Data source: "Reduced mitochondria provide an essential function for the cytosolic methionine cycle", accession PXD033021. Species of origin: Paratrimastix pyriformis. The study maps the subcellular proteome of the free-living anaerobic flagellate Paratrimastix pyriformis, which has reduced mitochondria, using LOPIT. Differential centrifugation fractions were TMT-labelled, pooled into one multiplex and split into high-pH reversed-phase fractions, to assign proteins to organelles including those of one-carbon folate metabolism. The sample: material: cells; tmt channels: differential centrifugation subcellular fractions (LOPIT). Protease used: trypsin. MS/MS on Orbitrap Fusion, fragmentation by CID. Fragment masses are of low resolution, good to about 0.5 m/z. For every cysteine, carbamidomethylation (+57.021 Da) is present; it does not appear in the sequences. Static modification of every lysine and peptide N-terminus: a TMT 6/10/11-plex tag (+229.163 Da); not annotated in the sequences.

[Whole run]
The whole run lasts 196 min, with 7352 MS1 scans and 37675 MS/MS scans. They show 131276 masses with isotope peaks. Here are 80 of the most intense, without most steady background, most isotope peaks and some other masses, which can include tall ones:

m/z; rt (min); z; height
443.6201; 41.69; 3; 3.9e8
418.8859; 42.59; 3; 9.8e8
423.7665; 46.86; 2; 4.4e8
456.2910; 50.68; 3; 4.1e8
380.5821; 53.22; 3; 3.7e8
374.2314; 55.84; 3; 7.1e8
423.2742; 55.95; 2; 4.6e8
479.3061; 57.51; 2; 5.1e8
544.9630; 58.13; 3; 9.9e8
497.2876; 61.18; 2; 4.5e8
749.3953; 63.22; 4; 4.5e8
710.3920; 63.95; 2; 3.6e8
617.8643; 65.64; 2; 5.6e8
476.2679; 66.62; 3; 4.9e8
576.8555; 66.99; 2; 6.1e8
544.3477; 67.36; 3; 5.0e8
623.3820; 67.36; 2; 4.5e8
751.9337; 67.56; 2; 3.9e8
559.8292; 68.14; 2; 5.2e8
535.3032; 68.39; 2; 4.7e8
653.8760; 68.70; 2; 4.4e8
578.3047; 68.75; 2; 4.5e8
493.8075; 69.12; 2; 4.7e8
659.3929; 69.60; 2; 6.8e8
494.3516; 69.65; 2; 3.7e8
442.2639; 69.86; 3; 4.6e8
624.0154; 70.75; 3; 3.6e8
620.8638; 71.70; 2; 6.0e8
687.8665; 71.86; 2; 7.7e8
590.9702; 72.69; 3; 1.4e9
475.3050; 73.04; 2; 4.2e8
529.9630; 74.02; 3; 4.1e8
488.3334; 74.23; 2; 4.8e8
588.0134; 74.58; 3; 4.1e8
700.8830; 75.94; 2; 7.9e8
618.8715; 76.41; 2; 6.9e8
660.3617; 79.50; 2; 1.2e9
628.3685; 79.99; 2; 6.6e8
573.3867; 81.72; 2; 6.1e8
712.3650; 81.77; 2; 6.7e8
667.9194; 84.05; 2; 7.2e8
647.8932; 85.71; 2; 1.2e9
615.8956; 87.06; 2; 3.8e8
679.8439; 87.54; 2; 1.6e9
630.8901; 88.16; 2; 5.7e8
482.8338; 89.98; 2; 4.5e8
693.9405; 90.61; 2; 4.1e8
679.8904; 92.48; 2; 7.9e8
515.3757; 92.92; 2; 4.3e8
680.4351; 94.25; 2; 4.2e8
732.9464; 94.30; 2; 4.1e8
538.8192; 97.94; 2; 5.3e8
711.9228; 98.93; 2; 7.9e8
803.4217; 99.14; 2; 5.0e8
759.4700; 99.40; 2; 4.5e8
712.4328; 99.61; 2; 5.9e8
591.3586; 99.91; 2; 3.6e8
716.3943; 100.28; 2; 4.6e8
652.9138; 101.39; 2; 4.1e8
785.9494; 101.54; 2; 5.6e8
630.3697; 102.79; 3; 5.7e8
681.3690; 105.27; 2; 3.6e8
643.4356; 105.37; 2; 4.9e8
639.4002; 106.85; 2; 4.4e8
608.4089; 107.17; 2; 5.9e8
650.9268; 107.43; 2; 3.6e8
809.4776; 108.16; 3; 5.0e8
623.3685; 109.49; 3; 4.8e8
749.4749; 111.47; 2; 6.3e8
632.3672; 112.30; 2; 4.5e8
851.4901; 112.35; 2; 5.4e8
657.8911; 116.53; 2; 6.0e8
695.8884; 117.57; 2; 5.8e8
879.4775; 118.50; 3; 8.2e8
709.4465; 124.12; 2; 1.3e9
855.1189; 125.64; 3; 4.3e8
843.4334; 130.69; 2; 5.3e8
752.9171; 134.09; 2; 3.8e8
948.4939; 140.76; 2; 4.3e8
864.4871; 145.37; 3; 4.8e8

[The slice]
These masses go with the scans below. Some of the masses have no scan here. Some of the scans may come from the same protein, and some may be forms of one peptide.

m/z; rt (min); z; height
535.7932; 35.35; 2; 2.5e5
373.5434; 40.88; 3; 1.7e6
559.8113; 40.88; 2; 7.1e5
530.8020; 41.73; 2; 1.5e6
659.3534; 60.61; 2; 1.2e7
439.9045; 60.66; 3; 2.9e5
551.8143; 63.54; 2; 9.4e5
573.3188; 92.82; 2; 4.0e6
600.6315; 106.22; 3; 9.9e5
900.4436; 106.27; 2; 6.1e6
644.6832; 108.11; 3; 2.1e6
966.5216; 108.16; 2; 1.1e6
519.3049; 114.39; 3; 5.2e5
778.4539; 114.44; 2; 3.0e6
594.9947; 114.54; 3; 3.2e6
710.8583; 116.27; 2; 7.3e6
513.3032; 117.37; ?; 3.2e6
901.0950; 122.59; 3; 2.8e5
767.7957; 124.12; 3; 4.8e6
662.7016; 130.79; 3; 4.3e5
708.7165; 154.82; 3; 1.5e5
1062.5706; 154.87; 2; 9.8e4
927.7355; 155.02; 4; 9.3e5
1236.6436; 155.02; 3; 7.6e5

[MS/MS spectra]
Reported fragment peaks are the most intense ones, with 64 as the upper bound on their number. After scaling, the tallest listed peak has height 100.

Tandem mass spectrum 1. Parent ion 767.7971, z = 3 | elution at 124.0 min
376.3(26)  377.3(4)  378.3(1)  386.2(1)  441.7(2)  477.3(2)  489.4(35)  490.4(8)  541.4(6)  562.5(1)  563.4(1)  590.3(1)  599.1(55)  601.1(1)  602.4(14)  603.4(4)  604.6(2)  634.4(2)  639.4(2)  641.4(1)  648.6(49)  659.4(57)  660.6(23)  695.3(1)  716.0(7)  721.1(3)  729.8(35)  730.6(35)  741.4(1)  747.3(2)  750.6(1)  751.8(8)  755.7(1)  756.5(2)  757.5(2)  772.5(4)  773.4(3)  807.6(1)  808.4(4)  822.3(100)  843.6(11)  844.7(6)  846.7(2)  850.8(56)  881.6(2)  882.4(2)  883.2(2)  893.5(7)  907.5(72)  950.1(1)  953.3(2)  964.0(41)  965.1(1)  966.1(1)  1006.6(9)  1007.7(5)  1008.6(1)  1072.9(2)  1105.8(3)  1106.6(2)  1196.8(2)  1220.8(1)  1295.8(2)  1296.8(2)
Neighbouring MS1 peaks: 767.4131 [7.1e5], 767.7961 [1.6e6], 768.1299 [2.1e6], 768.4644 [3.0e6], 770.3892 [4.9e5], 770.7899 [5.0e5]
Assignment: RPSAAAVAQDVYALGLIK (99%)
Marked peaks: 376.3 = y1; 377.3 = y1 13C; 477.3 = b8²⁺; 489.4 = y2; 490.4 = y2 13C; 541.4 = b9²⁺; 599.1 = b10²⁺; 602.4 = y3; 603.4 = y3 13C; 639.4 = b11-H2O²⁺; 648.6 = b11²⁺; 659.4 = y4; 660.6 = y4 13C; 721.1 = b12-H2O²⁺; 729.8 = b12²⁺; 751.8 = y12-NH3²⁺; 772.5 = y5; 822.3 = b14²⁺; 843.6 = y6; 844.7 = y6 13C; 850.8 = b15²⁺; 882.4 = b7; 907.5 = b16²⁺; 964.0 = b17²⁺; 1006.6 = y7; 1007.7 = y7 13C; 1105.8 = y8; 1106.6 = y8 13C

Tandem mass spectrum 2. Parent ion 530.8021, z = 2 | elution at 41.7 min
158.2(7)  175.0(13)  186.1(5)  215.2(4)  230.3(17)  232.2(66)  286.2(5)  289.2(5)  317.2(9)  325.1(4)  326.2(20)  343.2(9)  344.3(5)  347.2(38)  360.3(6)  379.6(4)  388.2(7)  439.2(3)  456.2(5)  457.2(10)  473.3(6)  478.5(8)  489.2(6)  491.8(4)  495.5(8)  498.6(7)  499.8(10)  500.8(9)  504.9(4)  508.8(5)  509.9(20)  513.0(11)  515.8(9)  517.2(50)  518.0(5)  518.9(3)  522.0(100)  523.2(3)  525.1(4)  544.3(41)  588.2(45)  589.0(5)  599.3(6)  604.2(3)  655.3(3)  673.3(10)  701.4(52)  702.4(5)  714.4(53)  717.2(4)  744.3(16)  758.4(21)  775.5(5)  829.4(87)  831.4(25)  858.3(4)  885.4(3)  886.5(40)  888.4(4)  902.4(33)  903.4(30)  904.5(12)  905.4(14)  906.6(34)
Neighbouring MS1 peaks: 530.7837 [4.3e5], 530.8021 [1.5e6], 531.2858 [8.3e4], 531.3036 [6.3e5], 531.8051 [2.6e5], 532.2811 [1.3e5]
Assignment: EGTALQGR (85%)
Marked peaks: 175.0 = y1; 232.2 = y2; 360.3 = y3; 388.2 = a2; 456.2 = y4-NH3; 473.3 = y4; 489.2 = a3; 517.2 = b3; 518.0 = b3 13C; 522.0 = prec-H2O²⁺; 544.3 = y5; 588.2 = b4; 589.0 = b4 13C; 673.3 = a5; 701.4 = b5; 829.4 = b6; 886.5 = b7

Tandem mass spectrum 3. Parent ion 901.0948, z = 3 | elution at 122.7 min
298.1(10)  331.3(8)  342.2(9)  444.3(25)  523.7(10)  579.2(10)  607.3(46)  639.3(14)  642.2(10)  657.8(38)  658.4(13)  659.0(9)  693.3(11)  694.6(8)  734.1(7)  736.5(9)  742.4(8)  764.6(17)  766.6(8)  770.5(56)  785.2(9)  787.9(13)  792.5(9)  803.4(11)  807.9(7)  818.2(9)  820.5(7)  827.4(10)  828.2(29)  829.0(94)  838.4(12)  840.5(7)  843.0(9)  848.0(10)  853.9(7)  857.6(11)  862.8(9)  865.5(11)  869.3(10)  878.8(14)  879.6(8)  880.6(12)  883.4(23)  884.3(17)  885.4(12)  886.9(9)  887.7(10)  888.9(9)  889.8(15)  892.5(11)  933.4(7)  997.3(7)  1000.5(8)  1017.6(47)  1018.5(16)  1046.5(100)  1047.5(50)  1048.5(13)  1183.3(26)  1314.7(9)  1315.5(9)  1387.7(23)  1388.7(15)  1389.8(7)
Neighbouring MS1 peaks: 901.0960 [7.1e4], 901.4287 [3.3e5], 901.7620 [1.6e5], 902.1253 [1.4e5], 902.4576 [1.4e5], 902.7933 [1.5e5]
Assignment: MDLDGDGIPDEPEAPAGVMSTAGAR (90%)
Marked peaks: 657.8 = y14²⁺; 693.3 = y7; 694.6 = b11²⁺; 734.1 = b12-H2O²⁺; 792.5 = y8; 843.0 = b14²⁺; 933.4 = b7; 1000.5 = y11-NH3; 1017.6 = y11; 1018.5 = y11 13C; 1046.5 = b8; 1047.5 = b8 13C; 1314.7 = y14; 1387.7 = b11; 1388.7 = b11 13C

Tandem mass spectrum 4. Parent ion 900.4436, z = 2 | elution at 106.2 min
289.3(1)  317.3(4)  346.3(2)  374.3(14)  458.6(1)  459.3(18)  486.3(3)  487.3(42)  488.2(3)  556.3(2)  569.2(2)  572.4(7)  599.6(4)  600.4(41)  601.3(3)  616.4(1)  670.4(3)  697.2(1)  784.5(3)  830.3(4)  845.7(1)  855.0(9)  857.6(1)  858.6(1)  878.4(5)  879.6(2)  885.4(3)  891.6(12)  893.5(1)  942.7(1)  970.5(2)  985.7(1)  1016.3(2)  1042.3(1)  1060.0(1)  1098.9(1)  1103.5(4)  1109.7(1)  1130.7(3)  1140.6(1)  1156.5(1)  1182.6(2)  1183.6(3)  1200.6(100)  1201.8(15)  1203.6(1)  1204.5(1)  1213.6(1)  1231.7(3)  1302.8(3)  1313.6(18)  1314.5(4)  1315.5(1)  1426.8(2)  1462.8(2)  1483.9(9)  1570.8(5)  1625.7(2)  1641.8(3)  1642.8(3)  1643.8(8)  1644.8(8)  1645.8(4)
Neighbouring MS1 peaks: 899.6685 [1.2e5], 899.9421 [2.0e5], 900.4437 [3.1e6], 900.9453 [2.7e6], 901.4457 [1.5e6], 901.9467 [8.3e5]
Assignment: SGIIPSWCTACYR (99%)
Marked peaks: 289.3 = a1; 317.3 = b1; 346.3 = a2; 374.3 = b2; 459.3 = a3; 487.3 = b3; 488.2 = b3 13C; 572.4 = a4; 600.4 = b4; 601.3 = b4 13C; 670.4 = y5; 784.5 = b6; 830.3 = y6; 891.6 = prec-H2O²⁺; 970.5 = b7; 1016.3 = y7; 1103.5 = y8; 1130.7 = b8; 1182.6 = y9-H2O; 1183.6 = y9-NH3; 1200.6 = y9; 1213.6 = b9-H2O; 1231.7 = b9; 1302.8 = b10; 1313.6 = y10; 1314.5 = y10 13C; 1483.9 = y12

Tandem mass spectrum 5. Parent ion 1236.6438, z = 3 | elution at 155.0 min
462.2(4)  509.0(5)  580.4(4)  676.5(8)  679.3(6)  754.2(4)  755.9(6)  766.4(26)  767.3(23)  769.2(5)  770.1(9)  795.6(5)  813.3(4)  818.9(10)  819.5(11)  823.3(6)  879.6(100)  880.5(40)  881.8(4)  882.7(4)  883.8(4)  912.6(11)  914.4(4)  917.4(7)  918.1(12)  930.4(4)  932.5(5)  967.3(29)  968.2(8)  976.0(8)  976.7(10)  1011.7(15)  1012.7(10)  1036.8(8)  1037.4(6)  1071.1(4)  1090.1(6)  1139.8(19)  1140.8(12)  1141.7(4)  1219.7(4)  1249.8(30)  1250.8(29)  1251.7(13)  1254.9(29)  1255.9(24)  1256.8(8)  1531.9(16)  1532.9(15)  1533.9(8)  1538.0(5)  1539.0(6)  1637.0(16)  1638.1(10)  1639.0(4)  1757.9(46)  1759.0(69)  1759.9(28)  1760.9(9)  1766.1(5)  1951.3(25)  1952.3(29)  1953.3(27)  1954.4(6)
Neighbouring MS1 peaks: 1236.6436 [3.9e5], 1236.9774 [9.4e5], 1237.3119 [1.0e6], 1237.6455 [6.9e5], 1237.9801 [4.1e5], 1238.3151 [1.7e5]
Assignment: LTIQQVVQDPWVQSVPEPGQPGYEELVAESR (90%)
Marked peaks: 462.2 = y4; 766.4 = y14²⁺; 795.6 = b5-H2O; 879.6 = y16²⁺; 912.6 = b6; 914.4 = y8-H2O; 932.5 = y8; 967.3 = b15-H2O²⁺; 976.0 = b15²⁺; 1011.7 = b7; 1012.7 = b7 13C; 1036.8 = y19²⁺; 1139.8 = b8; 1140.8 = b8 13C; 1249.8 = y11; 1250.8 = y11 13C; 1254.9 = b9; 1255.9 = b9 13C; 1531.9 = y14; 1532.9 = y14 13C; 1538.0 = b11; 1637.0 = b12; 1638.1 = b12 13C; 1757.9 = y16; 1951.3 = b15; 1952.3 = b15 13C

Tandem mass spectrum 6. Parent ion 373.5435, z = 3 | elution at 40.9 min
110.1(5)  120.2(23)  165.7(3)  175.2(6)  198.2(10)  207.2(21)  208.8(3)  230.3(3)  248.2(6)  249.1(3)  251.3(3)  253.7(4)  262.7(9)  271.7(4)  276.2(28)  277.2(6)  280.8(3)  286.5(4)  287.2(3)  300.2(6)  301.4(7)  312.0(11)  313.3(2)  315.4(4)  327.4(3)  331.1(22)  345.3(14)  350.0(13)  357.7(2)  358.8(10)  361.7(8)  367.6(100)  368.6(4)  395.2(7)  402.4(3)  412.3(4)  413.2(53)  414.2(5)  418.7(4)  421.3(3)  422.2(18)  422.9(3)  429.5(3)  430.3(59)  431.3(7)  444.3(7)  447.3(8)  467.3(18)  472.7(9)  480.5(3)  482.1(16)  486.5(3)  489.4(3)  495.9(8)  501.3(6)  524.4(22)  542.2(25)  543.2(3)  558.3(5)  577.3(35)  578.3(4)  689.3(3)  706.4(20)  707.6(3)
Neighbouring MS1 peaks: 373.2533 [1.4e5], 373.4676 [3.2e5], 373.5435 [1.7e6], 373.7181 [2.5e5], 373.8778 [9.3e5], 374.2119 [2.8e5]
Assignment: TVFEHTR (99%)
Marked peaks: 110.1 = imm(H); 120.2 = imm(F); 175.2 = y1; 207.2 = y3²⁺; 262.7 = y4-H2O²⁺; 271.7 = y4²⁺; 276.2 = y2; 331.1 = b1; 345.3 = y5²⁺; 367.6 = prec-H2O³⁺; 412.3 = b2-H2O; 413.2 = y3; 414.2 = y3 13C; 422.2 = b5²⁺; 430.3 = b2; 431.3 = b2 13C; 472.7 = b6²⁺; 542.2 = y4; 543.2 = y4 13C; 577.3 = b3; 578.3 = b3 13C; 689.3 = y5; 706.4 = b4; 707.6 = b4 13C

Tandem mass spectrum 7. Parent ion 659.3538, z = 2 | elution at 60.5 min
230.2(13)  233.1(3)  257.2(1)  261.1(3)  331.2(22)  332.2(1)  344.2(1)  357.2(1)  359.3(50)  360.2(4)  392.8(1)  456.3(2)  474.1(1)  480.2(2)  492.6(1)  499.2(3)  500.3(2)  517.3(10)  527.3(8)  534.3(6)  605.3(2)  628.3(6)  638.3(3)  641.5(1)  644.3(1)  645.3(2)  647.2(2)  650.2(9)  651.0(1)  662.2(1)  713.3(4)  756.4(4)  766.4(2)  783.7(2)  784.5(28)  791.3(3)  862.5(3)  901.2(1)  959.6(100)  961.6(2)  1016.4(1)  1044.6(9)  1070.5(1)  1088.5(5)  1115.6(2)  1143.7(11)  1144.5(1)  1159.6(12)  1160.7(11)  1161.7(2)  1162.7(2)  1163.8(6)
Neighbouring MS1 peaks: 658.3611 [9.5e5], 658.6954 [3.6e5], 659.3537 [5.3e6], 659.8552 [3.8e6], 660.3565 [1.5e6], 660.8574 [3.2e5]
Assignment: EPAEGAPYVR (99%)
Marked peaks: 331.2 = a1; 359.3 = b1; 360.2 = b1 13C; 456.3 = b2; 499.2 = a3; 517.3 = y4-NH3; 527.3 = b3; 534.3 = y4; 628.3 = a4; 638.3 = b4-H2O; 645.3 = y6-NH3; 650.2 = prec-H2O²⁺; 713.3 = b5; 756.4 = a6; 784.5 = b6; 791.3 = y7; 862.5 = y8; 959.6 = y9; 1044.6 = b8; 1143.7 = b9; 1144.5 = b9 13C

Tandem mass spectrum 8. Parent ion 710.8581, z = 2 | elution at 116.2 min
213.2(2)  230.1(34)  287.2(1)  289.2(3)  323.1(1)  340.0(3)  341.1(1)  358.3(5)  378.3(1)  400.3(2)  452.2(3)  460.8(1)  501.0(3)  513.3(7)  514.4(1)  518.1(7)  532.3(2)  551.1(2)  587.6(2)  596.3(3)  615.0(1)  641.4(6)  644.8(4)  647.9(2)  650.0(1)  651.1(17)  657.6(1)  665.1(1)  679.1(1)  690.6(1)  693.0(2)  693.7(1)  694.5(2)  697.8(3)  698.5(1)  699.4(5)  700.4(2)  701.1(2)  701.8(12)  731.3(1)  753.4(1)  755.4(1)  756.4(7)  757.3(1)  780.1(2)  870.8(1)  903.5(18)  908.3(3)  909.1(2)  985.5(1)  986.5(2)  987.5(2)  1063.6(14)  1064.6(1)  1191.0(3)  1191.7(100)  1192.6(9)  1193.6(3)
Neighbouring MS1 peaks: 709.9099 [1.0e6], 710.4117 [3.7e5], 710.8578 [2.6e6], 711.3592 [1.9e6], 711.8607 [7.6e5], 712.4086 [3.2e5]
Assignment: GLIQDFCQPN (99%)
Marked peaks: 230.1 = y2; 358.3 = y3; 513.3 = b3; 514.4 = b3 13C; 518.1 = y4; 641.4 = b4; 701.8 = prec-H2O²⁺; 756.4 = b5; 757.3 = b5 13C; 903.5 = b6; 908.3 = y7; 909.1 = y7 13C; 1063.6 = b7; 1064.6 = b7 13C; 1191.7 = b8; 1192.6 = b8 13C

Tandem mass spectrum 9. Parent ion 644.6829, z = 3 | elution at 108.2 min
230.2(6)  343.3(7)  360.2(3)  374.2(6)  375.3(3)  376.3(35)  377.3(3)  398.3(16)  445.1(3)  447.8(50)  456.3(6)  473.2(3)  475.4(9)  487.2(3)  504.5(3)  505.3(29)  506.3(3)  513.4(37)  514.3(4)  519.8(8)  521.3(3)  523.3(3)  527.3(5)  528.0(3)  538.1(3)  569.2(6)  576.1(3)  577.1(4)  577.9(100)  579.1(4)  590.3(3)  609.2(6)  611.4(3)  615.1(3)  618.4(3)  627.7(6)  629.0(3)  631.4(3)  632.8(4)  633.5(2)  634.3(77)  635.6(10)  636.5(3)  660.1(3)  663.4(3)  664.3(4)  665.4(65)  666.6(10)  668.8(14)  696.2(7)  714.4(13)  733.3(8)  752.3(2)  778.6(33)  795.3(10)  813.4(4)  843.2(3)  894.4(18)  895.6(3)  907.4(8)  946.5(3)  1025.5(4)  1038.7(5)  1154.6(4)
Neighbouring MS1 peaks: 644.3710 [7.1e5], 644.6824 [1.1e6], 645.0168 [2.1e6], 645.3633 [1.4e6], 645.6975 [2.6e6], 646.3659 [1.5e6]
Assignment: GSPPQVVMELCEK (99%)
Marked peaks: 374.2 = b2; 376.3 = y1; 377.3 = y1 13C; 398.3 = b6²⁺; 447.8 = b7²⁺; 487.2 = y2-H2O; 505.3 = y2; 506.3 = y2 13C; 513.4 = b8²⁺; 519.8 = y6²⁺; 577.9 = b9²⁺; 634.3 = b10²⁺; 665.4 = y3; 714.4 = b11²⁺; 778.6 = y4 or b12²⁺; 795.3 = b6; 894.4 = b7; 895.6 = b7 13C; 907.4 = y5; 1025.5 = b8; 1038.7 = y6; 1154.6 = b9

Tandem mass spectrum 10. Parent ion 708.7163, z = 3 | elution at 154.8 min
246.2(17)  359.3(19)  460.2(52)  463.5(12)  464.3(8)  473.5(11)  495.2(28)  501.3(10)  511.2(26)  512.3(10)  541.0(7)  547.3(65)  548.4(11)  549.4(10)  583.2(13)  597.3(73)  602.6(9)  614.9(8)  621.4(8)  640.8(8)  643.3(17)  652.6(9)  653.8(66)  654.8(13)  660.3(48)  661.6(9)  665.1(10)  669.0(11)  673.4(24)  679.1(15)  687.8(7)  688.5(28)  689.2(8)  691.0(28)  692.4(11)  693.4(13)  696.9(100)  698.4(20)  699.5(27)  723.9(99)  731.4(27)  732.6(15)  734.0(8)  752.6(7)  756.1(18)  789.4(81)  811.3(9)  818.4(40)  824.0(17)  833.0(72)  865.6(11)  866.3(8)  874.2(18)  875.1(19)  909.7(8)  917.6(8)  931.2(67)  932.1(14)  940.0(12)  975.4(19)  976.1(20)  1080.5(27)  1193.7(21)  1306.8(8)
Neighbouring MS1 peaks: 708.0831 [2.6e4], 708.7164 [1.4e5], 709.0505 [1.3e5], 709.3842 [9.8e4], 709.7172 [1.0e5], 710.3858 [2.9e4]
Assignment: QGGLGDCYLISALSTLAR (99%)
Marked peaks: 246.2 = y2; 359.3 = y3; 460.2 = y4; 547.3 = y5; 548.4 = y5 13C; 597.3 = b9²⁺; 653.8 = b10²⁺; 660.3 = y6; 688.5 = b11-H2O²⁺; 723.9 = b12-H2O²⁺; 731.4 = y7; 789.4 = b13²⁺; 818.4 = y8; 824.0 = b14-H2O²⁺; 833.0 = b14²⁺; 931.2 = b16-H2O²⁺; 940.0 = b16²⁺; 975.4 = b17²⁺; 1080.5 = b8; 1193.7 = b9; 1306.8 = b10

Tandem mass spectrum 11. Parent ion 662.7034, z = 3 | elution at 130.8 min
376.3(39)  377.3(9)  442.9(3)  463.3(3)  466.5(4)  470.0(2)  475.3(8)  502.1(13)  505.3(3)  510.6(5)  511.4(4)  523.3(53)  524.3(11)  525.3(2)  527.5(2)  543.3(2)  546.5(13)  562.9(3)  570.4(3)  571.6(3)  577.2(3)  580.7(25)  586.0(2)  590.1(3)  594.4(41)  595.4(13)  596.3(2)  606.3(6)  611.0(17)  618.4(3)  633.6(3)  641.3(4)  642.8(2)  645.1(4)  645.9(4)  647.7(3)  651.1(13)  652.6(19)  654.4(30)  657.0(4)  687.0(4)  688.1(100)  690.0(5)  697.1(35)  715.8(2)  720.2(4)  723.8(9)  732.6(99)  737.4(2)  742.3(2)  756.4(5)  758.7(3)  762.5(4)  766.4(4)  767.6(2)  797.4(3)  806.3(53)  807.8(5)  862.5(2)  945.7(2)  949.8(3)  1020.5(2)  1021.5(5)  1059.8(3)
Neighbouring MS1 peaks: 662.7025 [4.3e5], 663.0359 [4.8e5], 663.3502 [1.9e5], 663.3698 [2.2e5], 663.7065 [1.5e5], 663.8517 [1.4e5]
Assignment: LFATAESAAETAAFK (95%)
Marked peaks: 376.3 = y1; 377.3 = y1 13C; 502.1 = b8-H2O²⁺; 523.3 = y2; 524.3 = y2 13C; 546.5 = b9²⁺; 562.9 = y9²⁺; 594.4 = y3; 595.4 = y3 13C; 611.0 = b10²⁺; 652.6 = b11-H2O²⁺; 688.1 = b12-H2O²⁺; 697.1 = b12²⁺; 723.8 = b13-H2O²⁺ or b13-NH3²⁺; 732.6 = b13²⁺; 766.4 = y5; 767.6 = y5 13C; 806.3 = b14²⁺; 862.5 = b6; 1020.5 = b8

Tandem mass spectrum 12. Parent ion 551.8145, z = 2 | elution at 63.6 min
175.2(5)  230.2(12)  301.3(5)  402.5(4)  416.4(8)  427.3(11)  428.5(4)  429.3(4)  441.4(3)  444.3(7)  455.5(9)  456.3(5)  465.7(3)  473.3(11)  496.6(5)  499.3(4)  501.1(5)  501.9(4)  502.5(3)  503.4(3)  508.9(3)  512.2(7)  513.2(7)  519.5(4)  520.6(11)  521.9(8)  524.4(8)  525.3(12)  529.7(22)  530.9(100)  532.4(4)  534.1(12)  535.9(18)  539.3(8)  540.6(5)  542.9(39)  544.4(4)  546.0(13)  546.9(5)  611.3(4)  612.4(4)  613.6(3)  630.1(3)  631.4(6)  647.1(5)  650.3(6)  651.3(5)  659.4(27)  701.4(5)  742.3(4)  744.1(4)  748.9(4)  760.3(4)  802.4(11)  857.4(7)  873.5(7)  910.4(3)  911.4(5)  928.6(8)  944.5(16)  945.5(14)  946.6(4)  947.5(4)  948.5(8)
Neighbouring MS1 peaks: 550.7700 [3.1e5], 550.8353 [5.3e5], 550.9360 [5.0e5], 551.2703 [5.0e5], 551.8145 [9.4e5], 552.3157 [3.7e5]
Assignment: ATAWPTAR (90%)
Marked peaks: 175.2 = y1; 301.3 = b1; 427.3 = y4-NH3; 428.5 = y4-NH3 13C; 444.3 = y4; 473.3 = b3; 542.9 = prec-H2O²⁺; 631.4 = a4; 659.4 = b4; 701.4 = y6; 802.4 = y7; 857.4 = b6; 928.6 = b7

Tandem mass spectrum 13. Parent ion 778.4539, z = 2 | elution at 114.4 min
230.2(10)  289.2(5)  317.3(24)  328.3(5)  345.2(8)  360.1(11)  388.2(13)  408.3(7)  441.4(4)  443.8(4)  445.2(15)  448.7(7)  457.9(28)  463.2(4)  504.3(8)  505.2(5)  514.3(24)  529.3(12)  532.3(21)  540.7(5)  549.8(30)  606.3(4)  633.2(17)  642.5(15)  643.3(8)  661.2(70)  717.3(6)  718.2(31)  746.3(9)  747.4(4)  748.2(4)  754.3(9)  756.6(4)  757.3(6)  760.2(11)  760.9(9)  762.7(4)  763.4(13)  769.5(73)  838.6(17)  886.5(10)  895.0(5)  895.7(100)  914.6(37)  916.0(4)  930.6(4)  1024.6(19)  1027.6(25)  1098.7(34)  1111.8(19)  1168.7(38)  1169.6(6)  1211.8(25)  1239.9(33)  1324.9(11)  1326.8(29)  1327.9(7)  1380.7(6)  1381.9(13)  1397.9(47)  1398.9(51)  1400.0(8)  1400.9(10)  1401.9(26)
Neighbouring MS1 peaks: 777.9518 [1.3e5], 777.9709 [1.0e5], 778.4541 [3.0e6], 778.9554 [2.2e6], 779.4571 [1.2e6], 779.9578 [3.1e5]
Assignment: SAGSEGPVLAILGR (99%)
Marked peaks: 289.2 = a1; 317.3 = b1; 328.3 = y3-NH3; 345.2 = y3; 388.2 = b2; 441.4 = y4-NH3; 445.2 = b3; 448.7 = y9²⁺; 504.3 = a4; 514.3 = b4-H2O; 529.3 = y5; 532.3 = b4; 633.2 = a5; 642.5 = y6; 661.2 = b5; 718.2 = b6; 769.5 = prec-H2O²⁺; 838.6 = y8; 886.5 = a8; 895.7 = y9; 914.6 = b8; 1024.6 = y10; 1027.6 = b9; 1098.7 = b10; 1111.8 = y11; 1168.7 = y12; 1169.6 = y12 13C; 1211.8 = b11; 1239.9 = y13; 1324.9 = b12; 1381.9 = b13

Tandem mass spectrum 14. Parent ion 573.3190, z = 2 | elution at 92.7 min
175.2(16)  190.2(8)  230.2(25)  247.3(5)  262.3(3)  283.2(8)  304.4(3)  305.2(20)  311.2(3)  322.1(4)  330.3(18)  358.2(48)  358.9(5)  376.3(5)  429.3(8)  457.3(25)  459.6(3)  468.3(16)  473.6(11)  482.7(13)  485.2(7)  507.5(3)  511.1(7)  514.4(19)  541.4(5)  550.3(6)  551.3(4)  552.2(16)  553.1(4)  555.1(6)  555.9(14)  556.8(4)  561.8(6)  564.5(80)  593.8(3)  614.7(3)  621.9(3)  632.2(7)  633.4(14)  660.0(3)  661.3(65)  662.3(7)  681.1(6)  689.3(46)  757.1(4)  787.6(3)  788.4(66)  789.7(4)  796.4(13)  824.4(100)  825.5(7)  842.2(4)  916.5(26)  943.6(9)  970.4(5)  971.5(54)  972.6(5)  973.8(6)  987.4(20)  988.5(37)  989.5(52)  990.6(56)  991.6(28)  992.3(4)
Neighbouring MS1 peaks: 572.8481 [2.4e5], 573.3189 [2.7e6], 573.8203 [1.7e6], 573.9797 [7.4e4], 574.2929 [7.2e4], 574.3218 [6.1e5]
Assignment: QVGFYFR (99%)
Marked peaks: 175.2 = y1; 305.2 = y2-NH3; 322.1 = y2; 330.3 = a1; 358.2 = b1; 429.3 = a2; 457.3 = b2; 468.3 = y3-NH3; 485.2 = y3; 514.4 = b3; 564.5 = prec-H2O²⁺; 633.4 = a4; 661.3 = b4; 662.3 = b4 13C; 689.3 = y5; 788.4 = y6; 796.4 = a5; 824.4 = b5; 825.5 = b5 13C; 943.6 = a6; 971.5 = b6; 972.6 = b6 13C

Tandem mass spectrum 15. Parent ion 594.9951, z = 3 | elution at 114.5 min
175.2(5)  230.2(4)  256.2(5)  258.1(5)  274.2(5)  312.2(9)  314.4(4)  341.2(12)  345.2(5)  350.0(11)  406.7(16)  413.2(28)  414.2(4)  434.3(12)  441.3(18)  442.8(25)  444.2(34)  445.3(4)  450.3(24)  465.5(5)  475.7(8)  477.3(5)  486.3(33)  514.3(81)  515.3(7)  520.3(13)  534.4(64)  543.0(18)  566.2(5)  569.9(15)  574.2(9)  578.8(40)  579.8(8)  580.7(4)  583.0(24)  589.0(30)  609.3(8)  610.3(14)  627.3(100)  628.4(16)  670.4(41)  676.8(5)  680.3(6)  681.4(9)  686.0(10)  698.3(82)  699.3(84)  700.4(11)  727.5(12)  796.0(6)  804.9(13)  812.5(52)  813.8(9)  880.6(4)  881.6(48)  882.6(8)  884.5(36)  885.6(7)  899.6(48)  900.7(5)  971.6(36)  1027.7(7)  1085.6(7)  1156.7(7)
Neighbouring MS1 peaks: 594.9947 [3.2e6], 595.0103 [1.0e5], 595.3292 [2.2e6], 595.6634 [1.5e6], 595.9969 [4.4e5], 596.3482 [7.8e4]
Assignment: VDPSALSWALTTHR (99%)
Marked peaks: 175.2 = y1; 312.2 = y2; 314.4 = y5²⁺; 350.0 = y6²⁺; 413.2 = y3; 414.2 = y3 13C; 441.3 = b7-H2O²⁺ or y12-H2O³⁺; 442.8 = y7²⁺; 444.2 = b2; 445.3 = b2 13C; 450.3 = b7²⁺; 477.3 = y8-H2O²⁺; 486.3 = y8²⁺; 514.3 = y4; 515.3 = y4 13C; 543.0 = y9²⁺; 578.8 = b9²⁺ or y10²⁺; 589.0 = prec-H2O³⁺; 610.3 = b4-H2O or y5-NH3; 627.3 = y5; 670.4 = y12²⁺; 681.4 = b5-H2O or y6-NH3; 686.0 = b11²⁺; 698.3 = y6; 699.3 = b5; 700.4 = b5 13C; 727.5 = b12-H2O²⁺; 796.0 = b13-H2O²⁺; 804.9 = b13²⁺; 812.5 = b6; 881.6 = b7-H2O; 882.6 = b7-H2O 13C; 884.5 = y7; 885.6 = y7 13C; 899.6 = b7; 900.7 = b7 13C; 971.6 = y8; 1085.6 = b8; 1156.7 = b9

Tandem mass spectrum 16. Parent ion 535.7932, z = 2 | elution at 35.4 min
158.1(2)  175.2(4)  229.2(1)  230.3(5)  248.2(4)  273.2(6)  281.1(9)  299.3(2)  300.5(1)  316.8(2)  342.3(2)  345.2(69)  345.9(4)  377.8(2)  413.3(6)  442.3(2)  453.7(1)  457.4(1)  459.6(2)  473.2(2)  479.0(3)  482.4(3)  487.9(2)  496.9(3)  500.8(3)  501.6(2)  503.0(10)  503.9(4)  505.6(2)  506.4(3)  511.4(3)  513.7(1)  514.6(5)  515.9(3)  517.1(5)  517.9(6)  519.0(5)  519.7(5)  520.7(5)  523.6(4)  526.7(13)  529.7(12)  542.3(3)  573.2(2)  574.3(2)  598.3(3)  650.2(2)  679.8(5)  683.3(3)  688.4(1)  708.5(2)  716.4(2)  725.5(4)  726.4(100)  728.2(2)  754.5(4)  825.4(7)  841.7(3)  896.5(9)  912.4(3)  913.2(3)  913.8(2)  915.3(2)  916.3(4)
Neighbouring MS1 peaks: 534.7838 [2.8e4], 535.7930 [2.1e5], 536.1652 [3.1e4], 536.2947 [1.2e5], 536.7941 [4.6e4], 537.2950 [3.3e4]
Assignment: DPSPGAAAR (85%)
Marked peaks: 175.2 = y1; 345.2 = b1; 511.4 = b3-H2O; 526.7 = prec-H2O²⁺; 542.3 = y6; 708.5 = y8-H2O; 726.4 = y8; 754.5 = b6; 825.4 = b7; 896.5 = b8

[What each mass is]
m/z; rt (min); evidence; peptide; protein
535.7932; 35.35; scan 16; DPSPGAAAR; Vacuolar membrane protease (A0ABQ8UTE9)
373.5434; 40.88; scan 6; TVFEHTR; Vacuolar membrane protease (A0ABQ8UTE9)
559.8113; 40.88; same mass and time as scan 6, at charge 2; TVFEHTR; Vacuolar membrane protease (A0ABQ8UTE9)
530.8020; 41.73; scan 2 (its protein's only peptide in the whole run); EGTALQGR; Uncharacterized protein (A0ABQ8UWH1) (rests on one peptide)
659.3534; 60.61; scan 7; EPAEGAPYVR; Vacuolar membrane protease (A0ABQ8UTE9)
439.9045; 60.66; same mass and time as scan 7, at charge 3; EPAEGAPYVR; Vacuolar membrane protease (A0ABQ8UTE9)
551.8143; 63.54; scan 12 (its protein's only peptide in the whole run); ATAWPTAR; Uncharacterized protein (A0ABQ8UGW3) (rests on one peptide)
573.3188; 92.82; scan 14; QVGFYFR; CAMK protein kinase (A0ABQ8UIU9)
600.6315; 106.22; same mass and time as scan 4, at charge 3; SGIIPSWCTACYR; Hydrogenase maturase (A0ABQ8UWZ2)
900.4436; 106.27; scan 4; SGIIPSWCTACYR; Hydrogenase maturase (A0ABQ8UWZ2)
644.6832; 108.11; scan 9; GSPPQVVMELCEK; CAMK protein kinase (A0ABQ8UIU9)
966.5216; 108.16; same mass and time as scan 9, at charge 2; GSPPQVVMELCEK; CAMK protein kinase (A0ABQ8UIU9)
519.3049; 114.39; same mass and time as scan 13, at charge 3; SAGSEGPVLAILGR; Vacuolar membrane protease (A0ABQ8UTE9)
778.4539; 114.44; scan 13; SAGSEGPVLAILGR; Vacuolar membrane protease (A0ABQ8UTE9)
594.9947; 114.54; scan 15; VDPSALSWALTTHR; Vacuolar membrane protease (A0ABQ8UTE9)
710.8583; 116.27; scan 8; GLIQDFCQPN; Hydrogenase maturase (A0ABQ8UWZ2)
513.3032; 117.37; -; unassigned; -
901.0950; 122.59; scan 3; MDLDGDGIPDEPEAPAGVMSTAGAR; Calpain-type cysteine protease (A0ABQ8UMA2)
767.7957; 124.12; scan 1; RPSAAAVAQDVYALGLIK; Vacuolar membrane protease (A0ABQ8UTE9)
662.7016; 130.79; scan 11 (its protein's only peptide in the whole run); LFATAESAAETAAFK; Serine/threonine-protein kinase CTR1 (A0ABQ8UR81) (rests on one peptide)
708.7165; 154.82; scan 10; QGGLGDCYLISALSTLAR; Calpain-type cysteine protease (A0ABQ8UMA2)
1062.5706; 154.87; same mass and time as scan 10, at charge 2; QGGLGDCYLISALSTLAR; Calpain-type cysteine protease (A0ABQ8UMA2)
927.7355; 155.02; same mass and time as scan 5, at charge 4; LTIQQVVQDPWVQSVPEPGQPGYEELVAESR; CAMK protein kinase (A0ABQ8UIU9)
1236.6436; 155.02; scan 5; LTIQQVVQDPWVQSVPEPGQPGYEELVAESR; CAMK protein kinase (A0ABQ8UIU9)

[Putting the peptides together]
- Scans 1, 6, 7, 13, 15 and 16: 6 peptides of Vacuolar membrane protease (PAPYR_1051, A0ABQ8UTE9). These scans cover residues 236-253, 549-557, 675-688, 732-741, 746-759 and 883-889 of its 895 residues.
- Scans 3 and 10: 2 peptides of Calpain-type cysteine protease (PAPYR_4919, A0ABQ8UMA2). These scans cover residues 1144-1168 and 1501-1518 of its 2019 residues.
- Scans 4 and 8: 2 peptides of Hydrogenase maturase (PAPYR_1252, A0ABQ8UWZ2). These scans cover residues 542-554 and 569-578 of its 635 residues.
- Scans 5, 9 and 14: 3 peptides of CAMK protein kinase (PAPYR_6893, A0ABQ8UIU9). These scans cover residues 1382-1394, 1413-1419 and 1559-1589 of its 1679 residues.